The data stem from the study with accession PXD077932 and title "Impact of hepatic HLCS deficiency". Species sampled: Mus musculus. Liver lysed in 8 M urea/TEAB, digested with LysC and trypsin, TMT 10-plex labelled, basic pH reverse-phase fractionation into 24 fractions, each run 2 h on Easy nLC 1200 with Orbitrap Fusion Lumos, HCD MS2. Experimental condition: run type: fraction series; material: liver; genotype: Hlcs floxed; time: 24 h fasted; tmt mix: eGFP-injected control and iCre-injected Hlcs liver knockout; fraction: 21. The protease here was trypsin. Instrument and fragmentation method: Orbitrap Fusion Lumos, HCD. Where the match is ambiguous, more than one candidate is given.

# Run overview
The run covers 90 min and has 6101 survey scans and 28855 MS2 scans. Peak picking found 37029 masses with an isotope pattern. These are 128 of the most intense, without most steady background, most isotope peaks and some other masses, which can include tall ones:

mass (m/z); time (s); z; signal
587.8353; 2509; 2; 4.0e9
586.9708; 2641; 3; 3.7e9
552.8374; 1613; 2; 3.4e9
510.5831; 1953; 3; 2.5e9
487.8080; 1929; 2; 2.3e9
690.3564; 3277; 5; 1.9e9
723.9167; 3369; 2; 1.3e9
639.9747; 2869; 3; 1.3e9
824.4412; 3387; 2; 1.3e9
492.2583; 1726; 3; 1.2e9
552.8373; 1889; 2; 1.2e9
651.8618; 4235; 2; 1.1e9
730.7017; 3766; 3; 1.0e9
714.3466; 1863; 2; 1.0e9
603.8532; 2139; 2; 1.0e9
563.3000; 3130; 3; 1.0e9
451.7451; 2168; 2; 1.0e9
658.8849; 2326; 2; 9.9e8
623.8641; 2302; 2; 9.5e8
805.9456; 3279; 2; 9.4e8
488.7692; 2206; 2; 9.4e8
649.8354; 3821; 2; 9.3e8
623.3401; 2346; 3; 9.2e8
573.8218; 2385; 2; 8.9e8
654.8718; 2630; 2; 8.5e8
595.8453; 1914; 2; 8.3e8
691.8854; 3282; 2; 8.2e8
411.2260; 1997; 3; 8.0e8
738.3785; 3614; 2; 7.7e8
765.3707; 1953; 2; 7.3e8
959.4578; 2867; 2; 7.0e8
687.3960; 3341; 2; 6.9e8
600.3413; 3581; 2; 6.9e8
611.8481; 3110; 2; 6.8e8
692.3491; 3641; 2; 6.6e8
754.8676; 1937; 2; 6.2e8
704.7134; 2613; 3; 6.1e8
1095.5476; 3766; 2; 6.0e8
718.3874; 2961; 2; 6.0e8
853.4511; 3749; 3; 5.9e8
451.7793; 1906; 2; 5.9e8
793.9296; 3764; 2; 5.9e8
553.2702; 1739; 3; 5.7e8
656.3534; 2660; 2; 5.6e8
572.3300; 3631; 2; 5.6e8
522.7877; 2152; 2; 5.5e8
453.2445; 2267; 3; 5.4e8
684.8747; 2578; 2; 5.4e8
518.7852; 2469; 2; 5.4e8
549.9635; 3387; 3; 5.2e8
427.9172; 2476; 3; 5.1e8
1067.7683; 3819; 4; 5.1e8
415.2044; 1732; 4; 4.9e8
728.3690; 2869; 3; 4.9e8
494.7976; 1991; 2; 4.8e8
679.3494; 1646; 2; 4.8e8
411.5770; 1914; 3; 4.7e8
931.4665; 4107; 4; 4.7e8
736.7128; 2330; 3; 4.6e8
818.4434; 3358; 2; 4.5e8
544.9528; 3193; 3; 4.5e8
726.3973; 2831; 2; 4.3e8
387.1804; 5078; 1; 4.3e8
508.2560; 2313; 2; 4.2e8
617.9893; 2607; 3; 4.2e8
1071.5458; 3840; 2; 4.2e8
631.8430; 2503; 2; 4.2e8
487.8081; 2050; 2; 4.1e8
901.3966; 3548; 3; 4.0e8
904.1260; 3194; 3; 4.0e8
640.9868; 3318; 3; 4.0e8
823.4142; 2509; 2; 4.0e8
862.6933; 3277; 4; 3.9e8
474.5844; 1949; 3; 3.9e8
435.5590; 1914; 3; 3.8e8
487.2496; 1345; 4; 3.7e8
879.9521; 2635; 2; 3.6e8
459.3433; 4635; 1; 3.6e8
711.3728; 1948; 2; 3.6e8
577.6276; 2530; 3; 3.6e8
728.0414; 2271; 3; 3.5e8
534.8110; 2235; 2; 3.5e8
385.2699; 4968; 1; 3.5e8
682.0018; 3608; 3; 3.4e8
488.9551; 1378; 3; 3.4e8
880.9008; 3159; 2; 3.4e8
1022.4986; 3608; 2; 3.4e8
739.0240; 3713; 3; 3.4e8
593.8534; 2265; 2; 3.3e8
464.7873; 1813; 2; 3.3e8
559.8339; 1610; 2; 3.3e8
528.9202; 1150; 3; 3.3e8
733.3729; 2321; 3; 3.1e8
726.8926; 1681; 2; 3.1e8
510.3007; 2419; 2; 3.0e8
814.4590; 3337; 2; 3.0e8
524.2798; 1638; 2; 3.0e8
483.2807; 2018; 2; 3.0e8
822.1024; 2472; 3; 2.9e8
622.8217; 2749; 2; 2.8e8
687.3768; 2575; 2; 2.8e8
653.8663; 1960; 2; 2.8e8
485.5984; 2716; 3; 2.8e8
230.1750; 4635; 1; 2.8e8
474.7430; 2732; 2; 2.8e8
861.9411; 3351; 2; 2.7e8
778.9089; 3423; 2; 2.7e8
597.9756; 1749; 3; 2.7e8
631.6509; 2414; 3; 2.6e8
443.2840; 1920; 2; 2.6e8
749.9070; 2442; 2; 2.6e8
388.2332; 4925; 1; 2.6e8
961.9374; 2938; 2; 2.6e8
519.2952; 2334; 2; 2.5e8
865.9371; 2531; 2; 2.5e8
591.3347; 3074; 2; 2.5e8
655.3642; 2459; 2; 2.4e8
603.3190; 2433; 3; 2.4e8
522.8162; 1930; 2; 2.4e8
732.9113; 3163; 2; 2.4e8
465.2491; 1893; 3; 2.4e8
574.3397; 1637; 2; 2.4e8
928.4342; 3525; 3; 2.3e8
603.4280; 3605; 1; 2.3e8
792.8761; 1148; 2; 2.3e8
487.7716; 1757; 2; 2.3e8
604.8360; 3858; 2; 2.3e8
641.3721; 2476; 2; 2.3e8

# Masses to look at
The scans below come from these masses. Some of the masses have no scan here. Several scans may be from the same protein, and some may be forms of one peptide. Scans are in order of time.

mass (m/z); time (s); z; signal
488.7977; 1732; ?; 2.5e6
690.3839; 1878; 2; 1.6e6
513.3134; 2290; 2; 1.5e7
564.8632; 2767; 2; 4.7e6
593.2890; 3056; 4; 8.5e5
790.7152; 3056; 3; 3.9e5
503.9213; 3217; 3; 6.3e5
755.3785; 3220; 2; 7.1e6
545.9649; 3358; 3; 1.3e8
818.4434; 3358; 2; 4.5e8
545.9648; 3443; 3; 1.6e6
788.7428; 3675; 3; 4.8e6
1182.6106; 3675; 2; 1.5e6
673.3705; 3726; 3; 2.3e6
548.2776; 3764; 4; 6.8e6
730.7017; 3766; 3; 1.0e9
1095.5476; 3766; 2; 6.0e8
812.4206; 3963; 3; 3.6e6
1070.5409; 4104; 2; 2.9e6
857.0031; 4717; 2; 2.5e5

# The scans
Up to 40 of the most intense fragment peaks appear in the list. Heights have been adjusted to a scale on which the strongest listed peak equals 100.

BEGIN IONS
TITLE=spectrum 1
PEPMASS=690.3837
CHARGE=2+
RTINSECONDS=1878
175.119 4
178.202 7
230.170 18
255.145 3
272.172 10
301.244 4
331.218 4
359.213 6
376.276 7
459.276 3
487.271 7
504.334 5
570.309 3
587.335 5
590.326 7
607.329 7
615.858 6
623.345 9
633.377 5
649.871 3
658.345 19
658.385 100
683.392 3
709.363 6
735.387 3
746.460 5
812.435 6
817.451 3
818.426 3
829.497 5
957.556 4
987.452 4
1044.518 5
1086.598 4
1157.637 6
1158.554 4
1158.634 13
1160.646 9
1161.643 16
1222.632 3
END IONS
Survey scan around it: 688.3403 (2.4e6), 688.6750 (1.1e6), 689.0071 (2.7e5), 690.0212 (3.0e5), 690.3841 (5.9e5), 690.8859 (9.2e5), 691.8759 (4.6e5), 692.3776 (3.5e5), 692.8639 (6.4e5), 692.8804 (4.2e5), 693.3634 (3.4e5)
Fragment annotation:
mz,ion
230.170,tag ion
331.218,a1
359.213,b1
376.276,y1
459.276,a2
487.271,b2
504.334,y2
570.309,b3-64
633.377,y3
658.385,parent-64^2+
683.392,b4-64
746.460,y4
812.435,b5-64
829.497,y5-64
957.556,y6-64
Top hit: [TMT6plex]-EQM[Oxidation]LEQK[TMT6plex]
ID confidence: 0.90
Close rivals: none close

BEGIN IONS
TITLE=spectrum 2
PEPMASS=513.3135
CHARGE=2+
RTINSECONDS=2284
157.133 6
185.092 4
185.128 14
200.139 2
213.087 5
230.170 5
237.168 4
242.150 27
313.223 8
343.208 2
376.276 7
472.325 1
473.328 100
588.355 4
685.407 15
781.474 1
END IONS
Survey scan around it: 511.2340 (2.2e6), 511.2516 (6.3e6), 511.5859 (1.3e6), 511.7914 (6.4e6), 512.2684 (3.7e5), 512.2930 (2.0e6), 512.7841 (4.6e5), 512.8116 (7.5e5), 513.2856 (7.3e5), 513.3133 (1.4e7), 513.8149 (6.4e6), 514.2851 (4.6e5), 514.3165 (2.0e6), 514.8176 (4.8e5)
Fragment annotation:
mz,ion
157.133,a2
185.092,int. PD-28
185.128,b2
213.087,int. PD
230.170,tag ion
242.150,b3
343.208,y4^2+
376.276,y1
473.328,y2
588.355,y3
685.407,y4
Top hit: LAGVPDPK[TMT6plex]
ID confidence: 0.99
Close rivals: none close

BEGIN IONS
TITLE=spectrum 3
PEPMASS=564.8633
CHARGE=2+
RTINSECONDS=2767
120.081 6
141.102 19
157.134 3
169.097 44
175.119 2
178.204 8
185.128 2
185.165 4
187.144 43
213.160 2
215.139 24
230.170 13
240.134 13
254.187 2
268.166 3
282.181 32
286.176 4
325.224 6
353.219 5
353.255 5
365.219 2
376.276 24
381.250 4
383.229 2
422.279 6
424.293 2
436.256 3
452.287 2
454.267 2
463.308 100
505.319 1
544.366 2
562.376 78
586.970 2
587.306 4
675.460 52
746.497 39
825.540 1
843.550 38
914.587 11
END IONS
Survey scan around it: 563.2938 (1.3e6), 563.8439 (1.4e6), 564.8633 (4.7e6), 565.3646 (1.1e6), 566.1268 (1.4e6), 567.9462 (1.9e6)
Fragment annotation:
mz,ion
141.102,int. AP-28
157.134,int. IA-28
169.097,int. AP
185.128,int. IA
185.165,int. LV-28
187.144,a2
213.160,int. LV
215.139,b2
230.170,tag ion
240.134,int. APA
268.166,b3-18
282.181,int. IAP
286.176,b3
353.219,int. IAPA
365.219,b4-18
376.276,y1
381.250,int. PALV
383.229,b4
422.279,y6^2+
436.256,b5-18
454.267,b5
463.308,y2
544.366,y3-18
562.376,y3
675.460,y4
746.497,y5
825.540,y6-18
843.550,y6
914.587,y7
Top hit: TIAPALVSK[TMT6plex]
ID confidence: 0.99
Close rivals: none close

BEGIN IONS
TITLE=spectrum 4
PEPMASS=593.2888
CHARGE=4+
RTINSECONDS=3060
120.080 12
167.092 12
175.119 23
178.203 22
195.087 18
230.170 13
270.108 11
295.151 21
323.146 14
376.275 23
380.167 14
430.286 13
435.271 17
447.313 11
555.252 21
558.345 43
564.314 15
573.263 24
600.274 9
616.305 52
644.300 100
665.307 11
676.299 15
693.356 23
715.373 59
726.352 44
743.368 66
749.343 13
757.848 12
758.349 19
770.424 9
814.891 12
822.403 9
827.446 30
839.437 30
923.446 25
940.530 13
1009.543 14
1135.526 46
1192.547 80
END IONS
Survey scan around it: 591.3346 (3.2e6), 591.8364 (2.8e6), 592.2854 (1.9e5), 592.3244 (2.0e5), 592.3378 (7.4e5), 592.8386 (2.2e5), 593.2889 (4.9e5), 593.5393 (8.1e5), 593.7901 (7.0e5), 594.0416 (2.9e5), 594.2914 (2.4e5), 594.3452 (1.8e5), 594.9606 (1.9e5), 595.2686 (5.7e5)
Fragment annotation:
mz,ion
120.080,imm. F
167.092,int. GH-28
175.119,y1
195.087,int. GH
270.108,int. GPD
323.146,int. GAGH
435.271,y3
555.252,b5-18
564.314,y4
573.263,b5
616.305,a6
644.300,b6
665.307,y11^2+
693.356,y5
715.373,a7
743.368,b7
757.848,y14^2+
758.349,y14^2+ 13C
822.403,y6
923.446,y7
1135.526,y9
1192.547,y10
Top hit: REEGTAVLGAGHGPDTEEEFLR
ID confidence: 0.99
Close rivals: none close

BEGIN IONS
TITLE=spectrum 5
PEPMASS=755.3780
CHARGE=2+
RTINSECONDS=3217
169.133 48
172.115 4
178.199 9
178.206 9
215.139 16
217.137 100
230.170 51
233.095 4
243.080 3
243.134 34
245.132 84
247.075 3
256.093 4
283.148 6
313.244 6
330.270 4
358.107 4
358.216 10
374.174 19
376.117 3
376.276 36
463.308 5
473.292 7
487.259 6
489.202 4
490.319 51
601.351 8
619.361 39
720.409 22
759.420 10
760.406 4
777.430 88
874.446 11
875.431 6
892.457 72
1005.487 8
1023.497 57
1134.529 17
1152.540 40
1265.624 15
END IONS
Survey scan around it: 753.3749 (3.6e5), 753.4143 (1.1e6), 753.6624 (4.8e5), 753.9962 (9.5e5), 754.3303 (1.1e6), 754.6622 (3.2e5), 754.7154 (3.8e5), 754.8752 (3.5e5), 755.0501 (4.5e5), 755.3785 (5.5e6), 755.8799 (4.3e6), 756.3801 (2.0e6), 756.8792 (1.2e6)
Fragment annotation:
mz,ion
215.139,int. IE-28
217.137,a2
230.170,tag ion
243.134,int. IE
245.132,b2
247.075,int. MD
358.107,int. EMD-18
358.216,b3
374.174,int. MIE
376.117,int. EMD
376.276,y1
473.292,y2-17
487.259,b4
489.202,int. IEMD
490.319,y2
601.351,y3-18
619.361,y3
720.409,y4
759.420,y5-18
760.406,y5-17
777.430,y5
874.446,y6-18
875.431,y6-17
892.457,y6
1005.487,y7-18
1023.497,y7
1134.529,y8-18
1152.540,y8
1265.624,y9
Top hit: LMIEMDGTENK[TMT6plex]
ID confidence: 0.99
Close rivals: none close

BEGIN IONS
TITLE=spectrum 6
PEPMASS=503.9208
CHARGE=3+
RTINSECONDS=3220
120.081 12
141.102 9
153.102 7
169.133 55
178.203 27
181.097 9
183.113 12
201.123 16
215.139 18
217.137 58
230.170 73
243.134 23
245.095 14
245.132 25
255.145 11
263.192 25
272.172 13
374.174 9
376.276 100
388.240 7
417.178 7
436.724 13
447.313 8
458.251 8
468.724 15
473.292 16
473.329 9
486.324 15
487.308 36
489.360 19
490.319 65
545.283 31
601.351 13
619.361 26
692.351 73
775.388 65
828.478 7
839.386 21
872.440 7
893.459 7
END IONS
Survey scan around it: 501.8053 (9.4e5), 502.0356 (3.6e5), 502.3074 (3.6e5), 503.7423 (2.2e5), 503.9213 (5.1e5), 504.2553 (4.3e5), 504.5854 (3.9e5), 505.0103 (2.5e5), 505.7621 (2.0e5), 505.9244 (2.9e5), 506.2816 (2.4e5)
Same neutral mass as scan 5, in a different charge state and at about the same time. The peaks in common include scan 5's b2, y1, y2 and y3.
Fragment annotation:
mz,ion
217.137,a2
230.170,tag ion
245.132,b2
374.174,int. MIE
376.276,y1
473.292,y2-17
490.319,y2
601.351,y3-18
619.361,y3
Top hit: LMIEMDGTENK[TMT6plex]
ID confidence: 0.80
Close rivals: something unlisted (0.20)

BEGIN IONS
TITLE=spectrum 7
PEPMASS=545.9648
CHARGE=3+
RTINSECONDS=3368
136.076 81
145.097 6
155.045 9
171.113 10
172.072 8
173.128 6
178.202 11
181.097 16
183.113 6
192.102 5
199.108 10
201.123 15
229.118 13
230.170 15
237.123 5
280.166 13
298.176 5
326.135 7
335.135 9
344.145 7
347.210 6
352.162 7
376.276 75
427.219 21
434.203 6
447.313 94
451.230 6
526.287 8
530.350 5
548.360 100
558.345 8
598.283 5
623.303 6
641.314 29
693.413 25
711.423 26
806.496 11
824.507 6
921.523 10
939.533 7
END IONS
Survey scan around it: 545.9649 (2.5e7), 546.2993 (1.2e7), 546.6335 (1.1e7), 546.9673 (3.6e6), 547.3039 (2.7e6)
Fragment annotation:
mz,ion
136.076,imm. Y
155.045,b2-17
171.113,int. PT-28
172.072,b2
173.128,int. TV-28
181.097,int. PT-18
183.113,int. TV-18
199.108,int. PT
201.123,int. TV
229.118,int. VE
230.170,tag ion
280.166,int. PTV-18
298.176,int. PTV
326.135,int. EVD-18
344.145,int. EVD
347.210,y4-18^2+
352.162,b4-18
376.276,y1
427.219,int. PTVE
447.313,y2
451.230,b5-18
526.287,int. PTVEV
530.350,y3-18
548.360,y3
598.283,b6
641.314,int. PTVEVD
693.413,y4-18
711.423,y4
806.496,y5-18
824.507,y5
921.523,y6-18
939.533,y6
Top hit: GNPTVEVDLYTAK[TMT6plex]
ID confidence: 0.99
Close rivals: none close

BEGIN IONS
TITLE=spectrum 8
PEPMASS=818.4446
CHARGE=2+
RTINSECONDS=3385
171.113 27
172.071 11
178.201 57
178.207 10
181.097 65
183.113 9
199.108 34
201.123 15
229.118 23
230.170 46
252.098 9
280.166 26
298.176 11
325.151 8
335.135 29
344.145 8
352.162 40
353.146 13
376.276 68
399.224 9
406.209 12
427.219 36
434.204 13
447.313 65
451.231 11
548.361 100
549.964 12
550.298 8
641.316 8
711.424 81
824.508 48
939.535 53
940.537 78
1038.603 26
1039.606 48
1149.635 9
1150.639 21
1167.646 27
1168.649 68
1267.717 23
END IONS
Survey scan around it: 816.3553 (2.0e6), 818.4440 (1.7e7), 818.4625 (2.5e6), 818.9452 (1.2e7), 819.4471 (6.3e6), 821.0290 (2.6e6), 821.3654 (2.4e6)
The same neutral mass as scan 7, at another charge and at about the same time. The peaks in common include scan 7's b2, y1, y2, y3, y4, y5 and y6.
Fragment annotation:
mz,ion
171.113,int. PT-28
172.071,b2
181.097,int. PT-18
183.113,int. TV-18
199.108,int. PT
201.123,int. TV
229.118,int. VE
230.170,tag ion
252.098,b3-17
280.166,int. PTV-18
298.176,int. PTV
344.145,int. EVD
352.162,b4-18
353.146,b4-17
376.276,y1
427.219,int. PTVE
447.313,y2
451.231,b5-18
548.361,y3
641.316,int. PTVEVD
711.424,y4
824.508,y5
939.535,y6
1038.603,y7
1149.635,y8-18
1167.646,y8
Top hit: GNPTVEVDLYTAK[TMT6plex]
ID confidence: 0.99
Close rivals: none close

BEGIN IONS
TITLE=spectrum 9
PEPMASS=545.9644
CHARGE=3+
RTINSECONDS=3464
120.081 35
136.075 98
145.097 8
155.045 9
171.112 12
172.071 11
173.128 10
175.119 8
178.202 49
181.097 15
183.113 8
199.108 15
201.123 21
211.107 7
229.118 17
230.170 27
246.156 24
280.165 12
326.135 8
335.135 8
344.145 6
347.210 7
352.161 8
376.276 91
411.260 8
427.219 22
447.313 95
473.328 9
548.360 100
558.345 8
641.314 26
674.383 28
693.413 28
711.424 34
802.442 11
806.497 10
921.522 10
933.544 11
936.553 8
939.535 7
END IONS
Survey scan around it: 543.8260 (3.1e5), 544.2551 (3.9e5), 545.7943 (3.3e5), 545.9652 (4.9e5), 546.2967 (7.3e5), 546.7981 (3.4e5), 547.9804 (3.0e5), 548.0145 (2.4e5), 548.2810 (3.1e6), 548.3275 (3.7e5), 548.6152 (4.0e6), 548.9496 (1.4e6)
Same precursor as scan 7, but 2 min later. Recurring here: scan 7's b2, y1, y2, y3, y4 and y6.
Fragment annotation:
mz,ion
136.075,imm. Y
155.045,b2-17
171.112,int. PT-28
172.071,b2
173.128,int. TV-28
181.097,int. PT-18
183.113,int. TV-18
199.108,int. PT
201.123,int. TV
211.107,int. VE-18
229.118,int. VE
230.170,tag ion
326.135,int. EVD-18
344.145,int. EVD
347.210,y4-18^2+
352.161,b4-18
376.276,y1
427.219,int. PTVE
447.313,y2
548.360,y3
641.314,int. PTVEVD
693.413,y4-18
711.424,y4
806.497,y5-18
921.522,y6-18
939.535,y6
Top hit: GNPTVEVDLYTAK[TMT6plex]
ID confidence: 0.99
Close rivals: none close

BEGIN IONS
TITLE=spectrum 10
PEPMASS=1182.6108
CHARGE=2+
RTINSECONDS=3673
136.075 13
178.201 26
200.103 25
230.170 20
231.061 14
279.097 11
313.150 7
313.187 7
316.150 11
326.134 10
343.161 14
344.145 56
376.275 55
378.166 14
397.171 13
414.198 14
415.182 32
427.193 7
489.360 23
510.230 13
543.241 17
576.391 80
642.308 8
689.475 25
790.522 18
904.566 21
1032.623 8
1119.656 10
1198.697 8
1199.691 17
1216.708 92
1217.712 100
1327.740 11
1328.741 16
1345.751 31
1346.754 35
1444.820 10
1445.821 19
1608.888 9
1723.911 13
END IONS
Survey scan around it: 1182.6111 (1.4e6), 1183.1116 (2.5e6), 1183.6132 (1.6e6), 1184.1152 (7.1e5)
Fragment annotation:
mz,ion
136.075,imm. Y
200.103,int. AQ
230.170,tag ion
231.061,b2
279.097,int. DY
313.150,int. PSQ
313.187,int. IAQ
316.150,a3
326.134,b3-18
343.161,int. QVD
344.145,b3
376.275,y1
378.166,int. VDY
397.171,b4-18
414.198,int. AQVD
415.182,b4
427.193,int. PSQN
489.360,y2
543.241,b5
576.391,y3
642.308,b6
689.475,y4
790.522,y5
904.566,y6
1032.623,y7
1119.656,y8
1198.697,y9-18
1199.691,y9-17
1216.708,y9
1217.712,y9 13C
1327.740,y10-18
1328.741,y10-18 13C
1345.751,y10
1346.754,y10 13C
1444.820,y11
Top hit: DDIAQVDYVEPSQNTISLK[TMT6plex]
ID confidence: 0.99
Close rivals: none close

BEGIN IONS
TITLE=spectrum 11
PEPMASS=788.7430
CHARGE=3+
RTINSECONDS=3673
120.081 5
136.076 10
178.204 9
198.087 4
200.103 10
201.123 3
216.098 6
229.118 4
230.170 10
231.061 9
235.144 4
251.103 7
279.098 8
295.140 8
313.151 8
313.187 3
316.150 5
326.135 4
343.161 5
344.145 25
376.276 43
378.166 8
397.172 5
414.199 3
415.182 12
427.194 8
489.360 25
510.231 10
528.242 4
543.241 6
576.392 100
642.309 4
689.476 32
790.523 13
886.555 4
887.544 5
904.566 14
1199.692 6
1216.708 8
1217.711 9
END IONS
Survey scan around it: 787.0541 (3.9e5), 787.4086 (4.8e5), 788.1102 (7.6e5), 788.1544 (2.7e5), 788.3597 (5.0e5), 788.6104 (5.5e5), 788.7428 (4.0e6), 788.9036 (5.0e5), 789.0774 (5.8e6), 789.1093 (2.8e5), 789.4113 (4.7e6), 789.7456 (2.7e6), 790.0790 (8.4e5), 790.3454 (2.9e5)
The same neutral mass as scan 10, at another charge and at about the same time. Recurring here: that scan's b6, y1, y2, y3, y4, y5, y6 and y9.
Fragment annotation:
mz,ion
136.076,imm. Y
198.087,int. SQ-18
200.103,int. AQ
201.123,int. IS
216.098,int. SQ
229.118,int. DI
230.170,tag ion
231.061,b2
251.103,int. DY-28
279.098,int. DY
295.140,int. PSQ-18
313.151,int. PSQ
313.187,int. IAQ
316.150,a3
326.135,b3-18
343.161,int. QVD
344.145,b3
376.276,y1
378.166,int. VDY
397.172,b4-18
414.199,int. AQVD
415.182,b4
427.194,int. PSQN
489.360,y2
528.242,int. PSQNT
543.241,b5
576.392,y3
642.309,b6
689.476,y4
790.523,y5
886.555,y6-18
887.544,y6-17
904.566,y6
1199.692,y9-17
1216.708,y9
1217.711,y9 13C
Top hit: DDIAQVDYVEPSQNTISLK[TMT6plex]
ID confidence: 0.99
Close rivals: none close

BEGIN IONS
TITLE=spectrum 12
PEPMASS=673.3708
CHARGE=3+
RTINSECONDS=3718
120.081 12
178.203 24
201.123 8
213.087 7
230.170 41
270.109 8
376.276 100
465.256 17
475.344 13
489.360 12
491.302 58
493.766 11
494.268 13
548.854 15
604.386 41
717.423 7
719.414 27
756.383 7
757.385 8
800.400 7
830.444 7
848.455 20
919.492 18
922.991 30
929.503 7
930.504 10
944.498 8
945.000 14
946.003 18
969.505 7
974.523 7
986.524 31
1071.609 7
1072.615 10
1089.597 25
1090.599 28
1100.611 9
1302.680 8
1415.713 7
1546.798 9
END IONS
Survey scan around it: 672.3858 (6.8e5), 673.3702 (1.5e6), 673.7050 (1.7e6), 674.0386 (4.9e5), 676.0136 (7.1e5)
Fragment annotation:
mz,ion
120.081,imm. F
213.087,int. PD
230.170,tag ion
270.109,int. PDG
376.276,y1
465.256,b6^2+
491.302,y2
493.766,b7^2+
494.268,b7^2+ 13C
604.386,y3
717.423,b4
719.414,y4
830.444,y5-18
848.455,y5
919.492,y6
929.503,b6
969.505,b7-17
986.524,b7
1089.597,y8
1090.599,y8 13C
Top hit: [TMT6plex]-ARP[Oxidation]FPDGLAEDIDK[TMT6plex]
ID confidence: 0.65
Close rivals: something unlisted (0.35)

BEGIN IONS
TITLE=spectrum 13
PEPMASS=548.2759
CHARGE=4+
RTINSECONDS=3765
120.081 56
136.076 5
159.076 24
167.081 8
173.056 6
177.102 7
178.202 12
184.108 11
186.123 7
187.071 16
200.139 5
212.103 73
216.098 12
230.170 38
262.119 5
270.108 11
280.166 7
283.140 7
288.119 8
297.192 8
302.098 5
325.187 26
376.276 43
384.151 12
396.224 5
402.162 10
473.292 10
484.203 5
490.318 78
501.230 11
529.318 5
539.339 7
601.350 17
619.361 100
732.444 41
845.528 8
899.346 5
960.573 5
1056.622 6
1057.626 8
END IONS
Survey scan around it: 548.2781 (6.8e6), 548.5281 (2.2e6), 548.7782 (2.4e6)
Fragment annotation:
mz,ion
120.081,imm. F
159.076,a2
173.056,int. GD
184.108,int. PN-28
187.071,b2
212.103,int. PN
216.098,int. TN
230.170,tag ion
262.119,int. GGF
270.108,b3-18
283.140,int. APN
288.119,b3
302.098,int. GDE
325.187,int. PNI
376.276,y1
384.151,b4-18
396.224,int. APNI
402.162,b4
473.292,y2-17
484.203,b5-17
490.318,y2
501.230,b5
601.350,y3-18
619.361,y3
732.444,y4
845.528,y5
1056.622,y7
1057.626,y7 13C
Top hit: DATNVGDEGGFAPNILENK[TMT6plex]
ID confidence: 0.99
Close rivals: none close

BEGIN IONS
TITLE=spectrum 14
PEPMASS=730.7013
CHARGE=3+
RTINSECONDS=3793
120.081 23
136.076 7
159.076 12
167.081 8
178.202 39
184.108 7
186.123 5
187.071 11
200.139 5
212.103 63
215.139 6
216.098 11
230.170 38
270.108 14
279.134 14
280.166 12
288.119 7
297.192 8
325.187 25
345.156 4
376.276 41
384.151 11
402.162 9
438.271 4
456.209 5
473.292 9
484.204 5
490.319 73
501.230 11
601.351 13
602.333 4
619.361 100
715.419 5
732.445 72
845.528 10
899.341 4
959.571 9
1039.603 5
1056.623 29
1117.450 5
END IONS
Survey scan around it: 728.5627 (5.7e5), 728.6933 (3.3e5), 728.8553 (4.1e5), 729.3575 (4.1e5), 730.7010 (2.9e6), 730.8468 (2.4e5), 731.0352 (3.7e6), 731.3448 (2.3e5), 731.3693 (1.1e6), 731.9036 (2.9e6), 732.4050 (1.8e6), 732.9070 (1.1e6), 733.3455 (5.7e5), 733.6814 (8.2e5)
The same neutral mass as scan 13, at another charge and at about the same time. Recurring here: scan 13's b4, b5, y1, y2, y3, y4, y5 and y7.
Fragment annotation:
mz,ion
120.081,imm. F
159.076,a2
184.108,int. PN-28
187.071,b2
212.103,int. PN
216.098,int. TN
230.170,tag ion
270.108,b3-18
288.119,b3
325.187,int. PNI
376.276,y1
384.151,b4-18
402.162,b4
438.271,int. PNIL
473.292,y2-17
484.204,b5-17
490.319,y2
501.230,b5
601.351,y3-18
602.333,y3-17
619.361,y3
715.419,y4-17
732.445,y4
845.528,y5
899.341,b10-17
959.571,y6
1039.603,y7-17
1056.623,y7
1117.450,b12-17
Top hit: DATNVGDEGGFAPNILENK[TMT6plex]
ID confidence: 0.99
Close rivals: none close

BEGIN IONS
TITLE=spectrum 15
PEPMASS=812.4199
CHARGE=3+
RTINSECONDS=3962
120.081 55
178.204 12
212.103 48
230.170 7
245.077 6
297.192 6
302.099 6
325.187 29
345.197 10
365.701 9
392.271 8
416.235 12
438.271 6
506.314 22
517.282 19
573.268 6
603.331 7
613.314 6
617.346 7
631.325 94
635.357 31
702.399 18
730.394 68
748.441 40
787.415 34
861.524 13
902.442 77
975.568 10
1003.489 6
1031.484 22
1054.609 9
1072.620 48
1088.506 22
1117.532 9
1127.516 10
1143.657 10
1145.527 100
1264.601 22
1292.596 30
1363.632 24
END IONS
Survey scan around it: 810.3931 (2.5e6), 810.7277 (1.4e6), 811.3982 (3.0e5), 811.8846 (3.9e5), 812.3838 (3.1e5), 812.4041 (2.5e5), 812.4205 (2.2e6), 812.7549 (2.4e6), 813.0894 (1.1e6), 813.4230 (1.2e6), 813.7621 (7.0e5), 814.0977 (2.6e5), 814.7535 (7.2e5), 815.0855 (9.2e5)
Fragment annotation: none made
Top hit: not identified

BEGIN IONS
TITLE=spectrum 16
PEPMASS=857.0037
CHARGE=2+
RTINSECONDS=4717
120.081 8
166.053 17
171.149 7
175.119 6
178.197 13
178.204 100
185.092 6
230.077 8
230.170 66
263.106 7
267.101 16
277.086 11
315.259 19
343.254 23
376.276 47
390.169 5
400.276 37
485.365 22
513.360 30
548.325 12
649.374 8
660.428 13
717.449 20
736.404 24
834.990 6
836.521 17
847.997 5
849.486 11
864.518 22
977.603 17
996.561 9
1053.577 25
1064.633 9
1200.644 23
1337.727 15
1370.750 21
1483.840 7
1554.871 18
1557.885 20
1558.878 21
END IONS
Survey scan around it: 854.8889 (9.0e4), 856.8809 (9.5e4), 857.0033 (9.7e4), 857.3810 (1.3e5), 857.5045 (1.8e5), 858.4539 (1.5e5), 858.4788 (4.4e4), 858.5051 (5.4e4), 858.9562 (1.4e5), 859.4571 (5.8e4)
Fragment annotation:
mz,ion
120.081,imm. F
230.170,tag ion
315.259,a1
343.254,b1
376.276,y1
400.276,b2
485.365,a3
513.360,b3
548.325,y3
649.374,y4
660.428,b4
717.449,b5
736.404,y5
836.521,a6
847.997,parent-18^2+
849.486,y6
864.518,b6
977.603,b7
996.561,y7
1053.577,y8
1064.633,b8
1200.644,y9
1337.727,b11
1370.750,y11
Top hit: [TMT6plex]-LGIFGFLSTGDK[TMT6plex]
ID confidence: 0.99
Close rivals: none close

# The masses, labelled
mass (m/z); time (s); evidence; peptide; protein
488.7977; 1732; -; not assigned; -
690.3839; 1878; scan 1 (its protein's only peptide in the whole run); [TMT6plex]-EQM[Oxidation]LEQK[TMT6plex]; Slmap (rests on one peptide)
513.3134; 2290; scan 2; LAGVPDPK[TMT6plex]; Pgp
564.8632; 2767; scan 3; TIAPALVSK[TMT6plex]; Eno1
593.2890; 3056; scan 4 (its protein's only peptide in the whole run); REEGTAVLGAGHGPDTEEEFLR; Fam98c (rests on one peptide)
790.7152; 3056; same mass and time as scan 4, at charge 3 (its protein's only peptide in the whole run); REEGTAVLGAGHGPDTEEEFLR; Fam98c (rests on one peptide)
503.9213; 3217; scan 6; LMIEMDGTENK[TMT6plex] (uncertain); Eno1, if the peptide is right
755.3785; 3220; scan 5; LMIEMDGTENK[TMT6plex]; Eno1
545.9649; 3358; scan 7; GNPTVEVDLYTAK[TMT6plex]; Eno1 (or a close relative)
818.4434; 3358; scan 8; GNPTVEVDLYTAK[TMT6plex]; Eno1 (or a close relative)
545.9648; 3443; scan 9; GNPTVEVDLYTAK[TMT6plex]; Eno1 (or a close relative)
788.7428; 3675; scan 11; DDIAQVDYVEPSQNTISLK[TMT6plex]; Supt5h
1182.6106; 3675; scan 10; DDIAQVDYVEPSQNTISLK[TMT6plex]; Supt5h
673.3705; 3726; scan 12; [TMT6plex]-ARP[Oxidation]FPDGLAEDIDK[TMT6plex] (uncertain); Eef2, if the peptide is right
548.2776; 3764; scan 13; DATNVGDEGGFAPNILENK[TMT6plex]; Eno1
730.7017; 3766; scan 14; DATNVGDEGGFAPNILENK[TMT6plex]; Eno1
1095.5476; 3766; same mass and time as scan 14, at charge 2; DATNVGDEGGFAPNILENK[TMT6plex]; Eno1
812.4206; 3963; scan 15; not assigned; -
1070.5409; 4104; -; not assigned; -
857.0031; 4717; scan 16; [TMT6plex]-LGIFGFLSTGDK[TMT6plex]; Ces3a (or a close relative)

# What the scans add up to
- Scans 3, 5, 7, 8, 9, 13 and 14: 4 peptides of Alpha-enolase (Eno1, P17182). These scans cover residues 16-28, 72-80, 93-103 and 203-221 of its 434 residues. 1 of the peptides could also come from a close relative. Scan 6 may belong here too.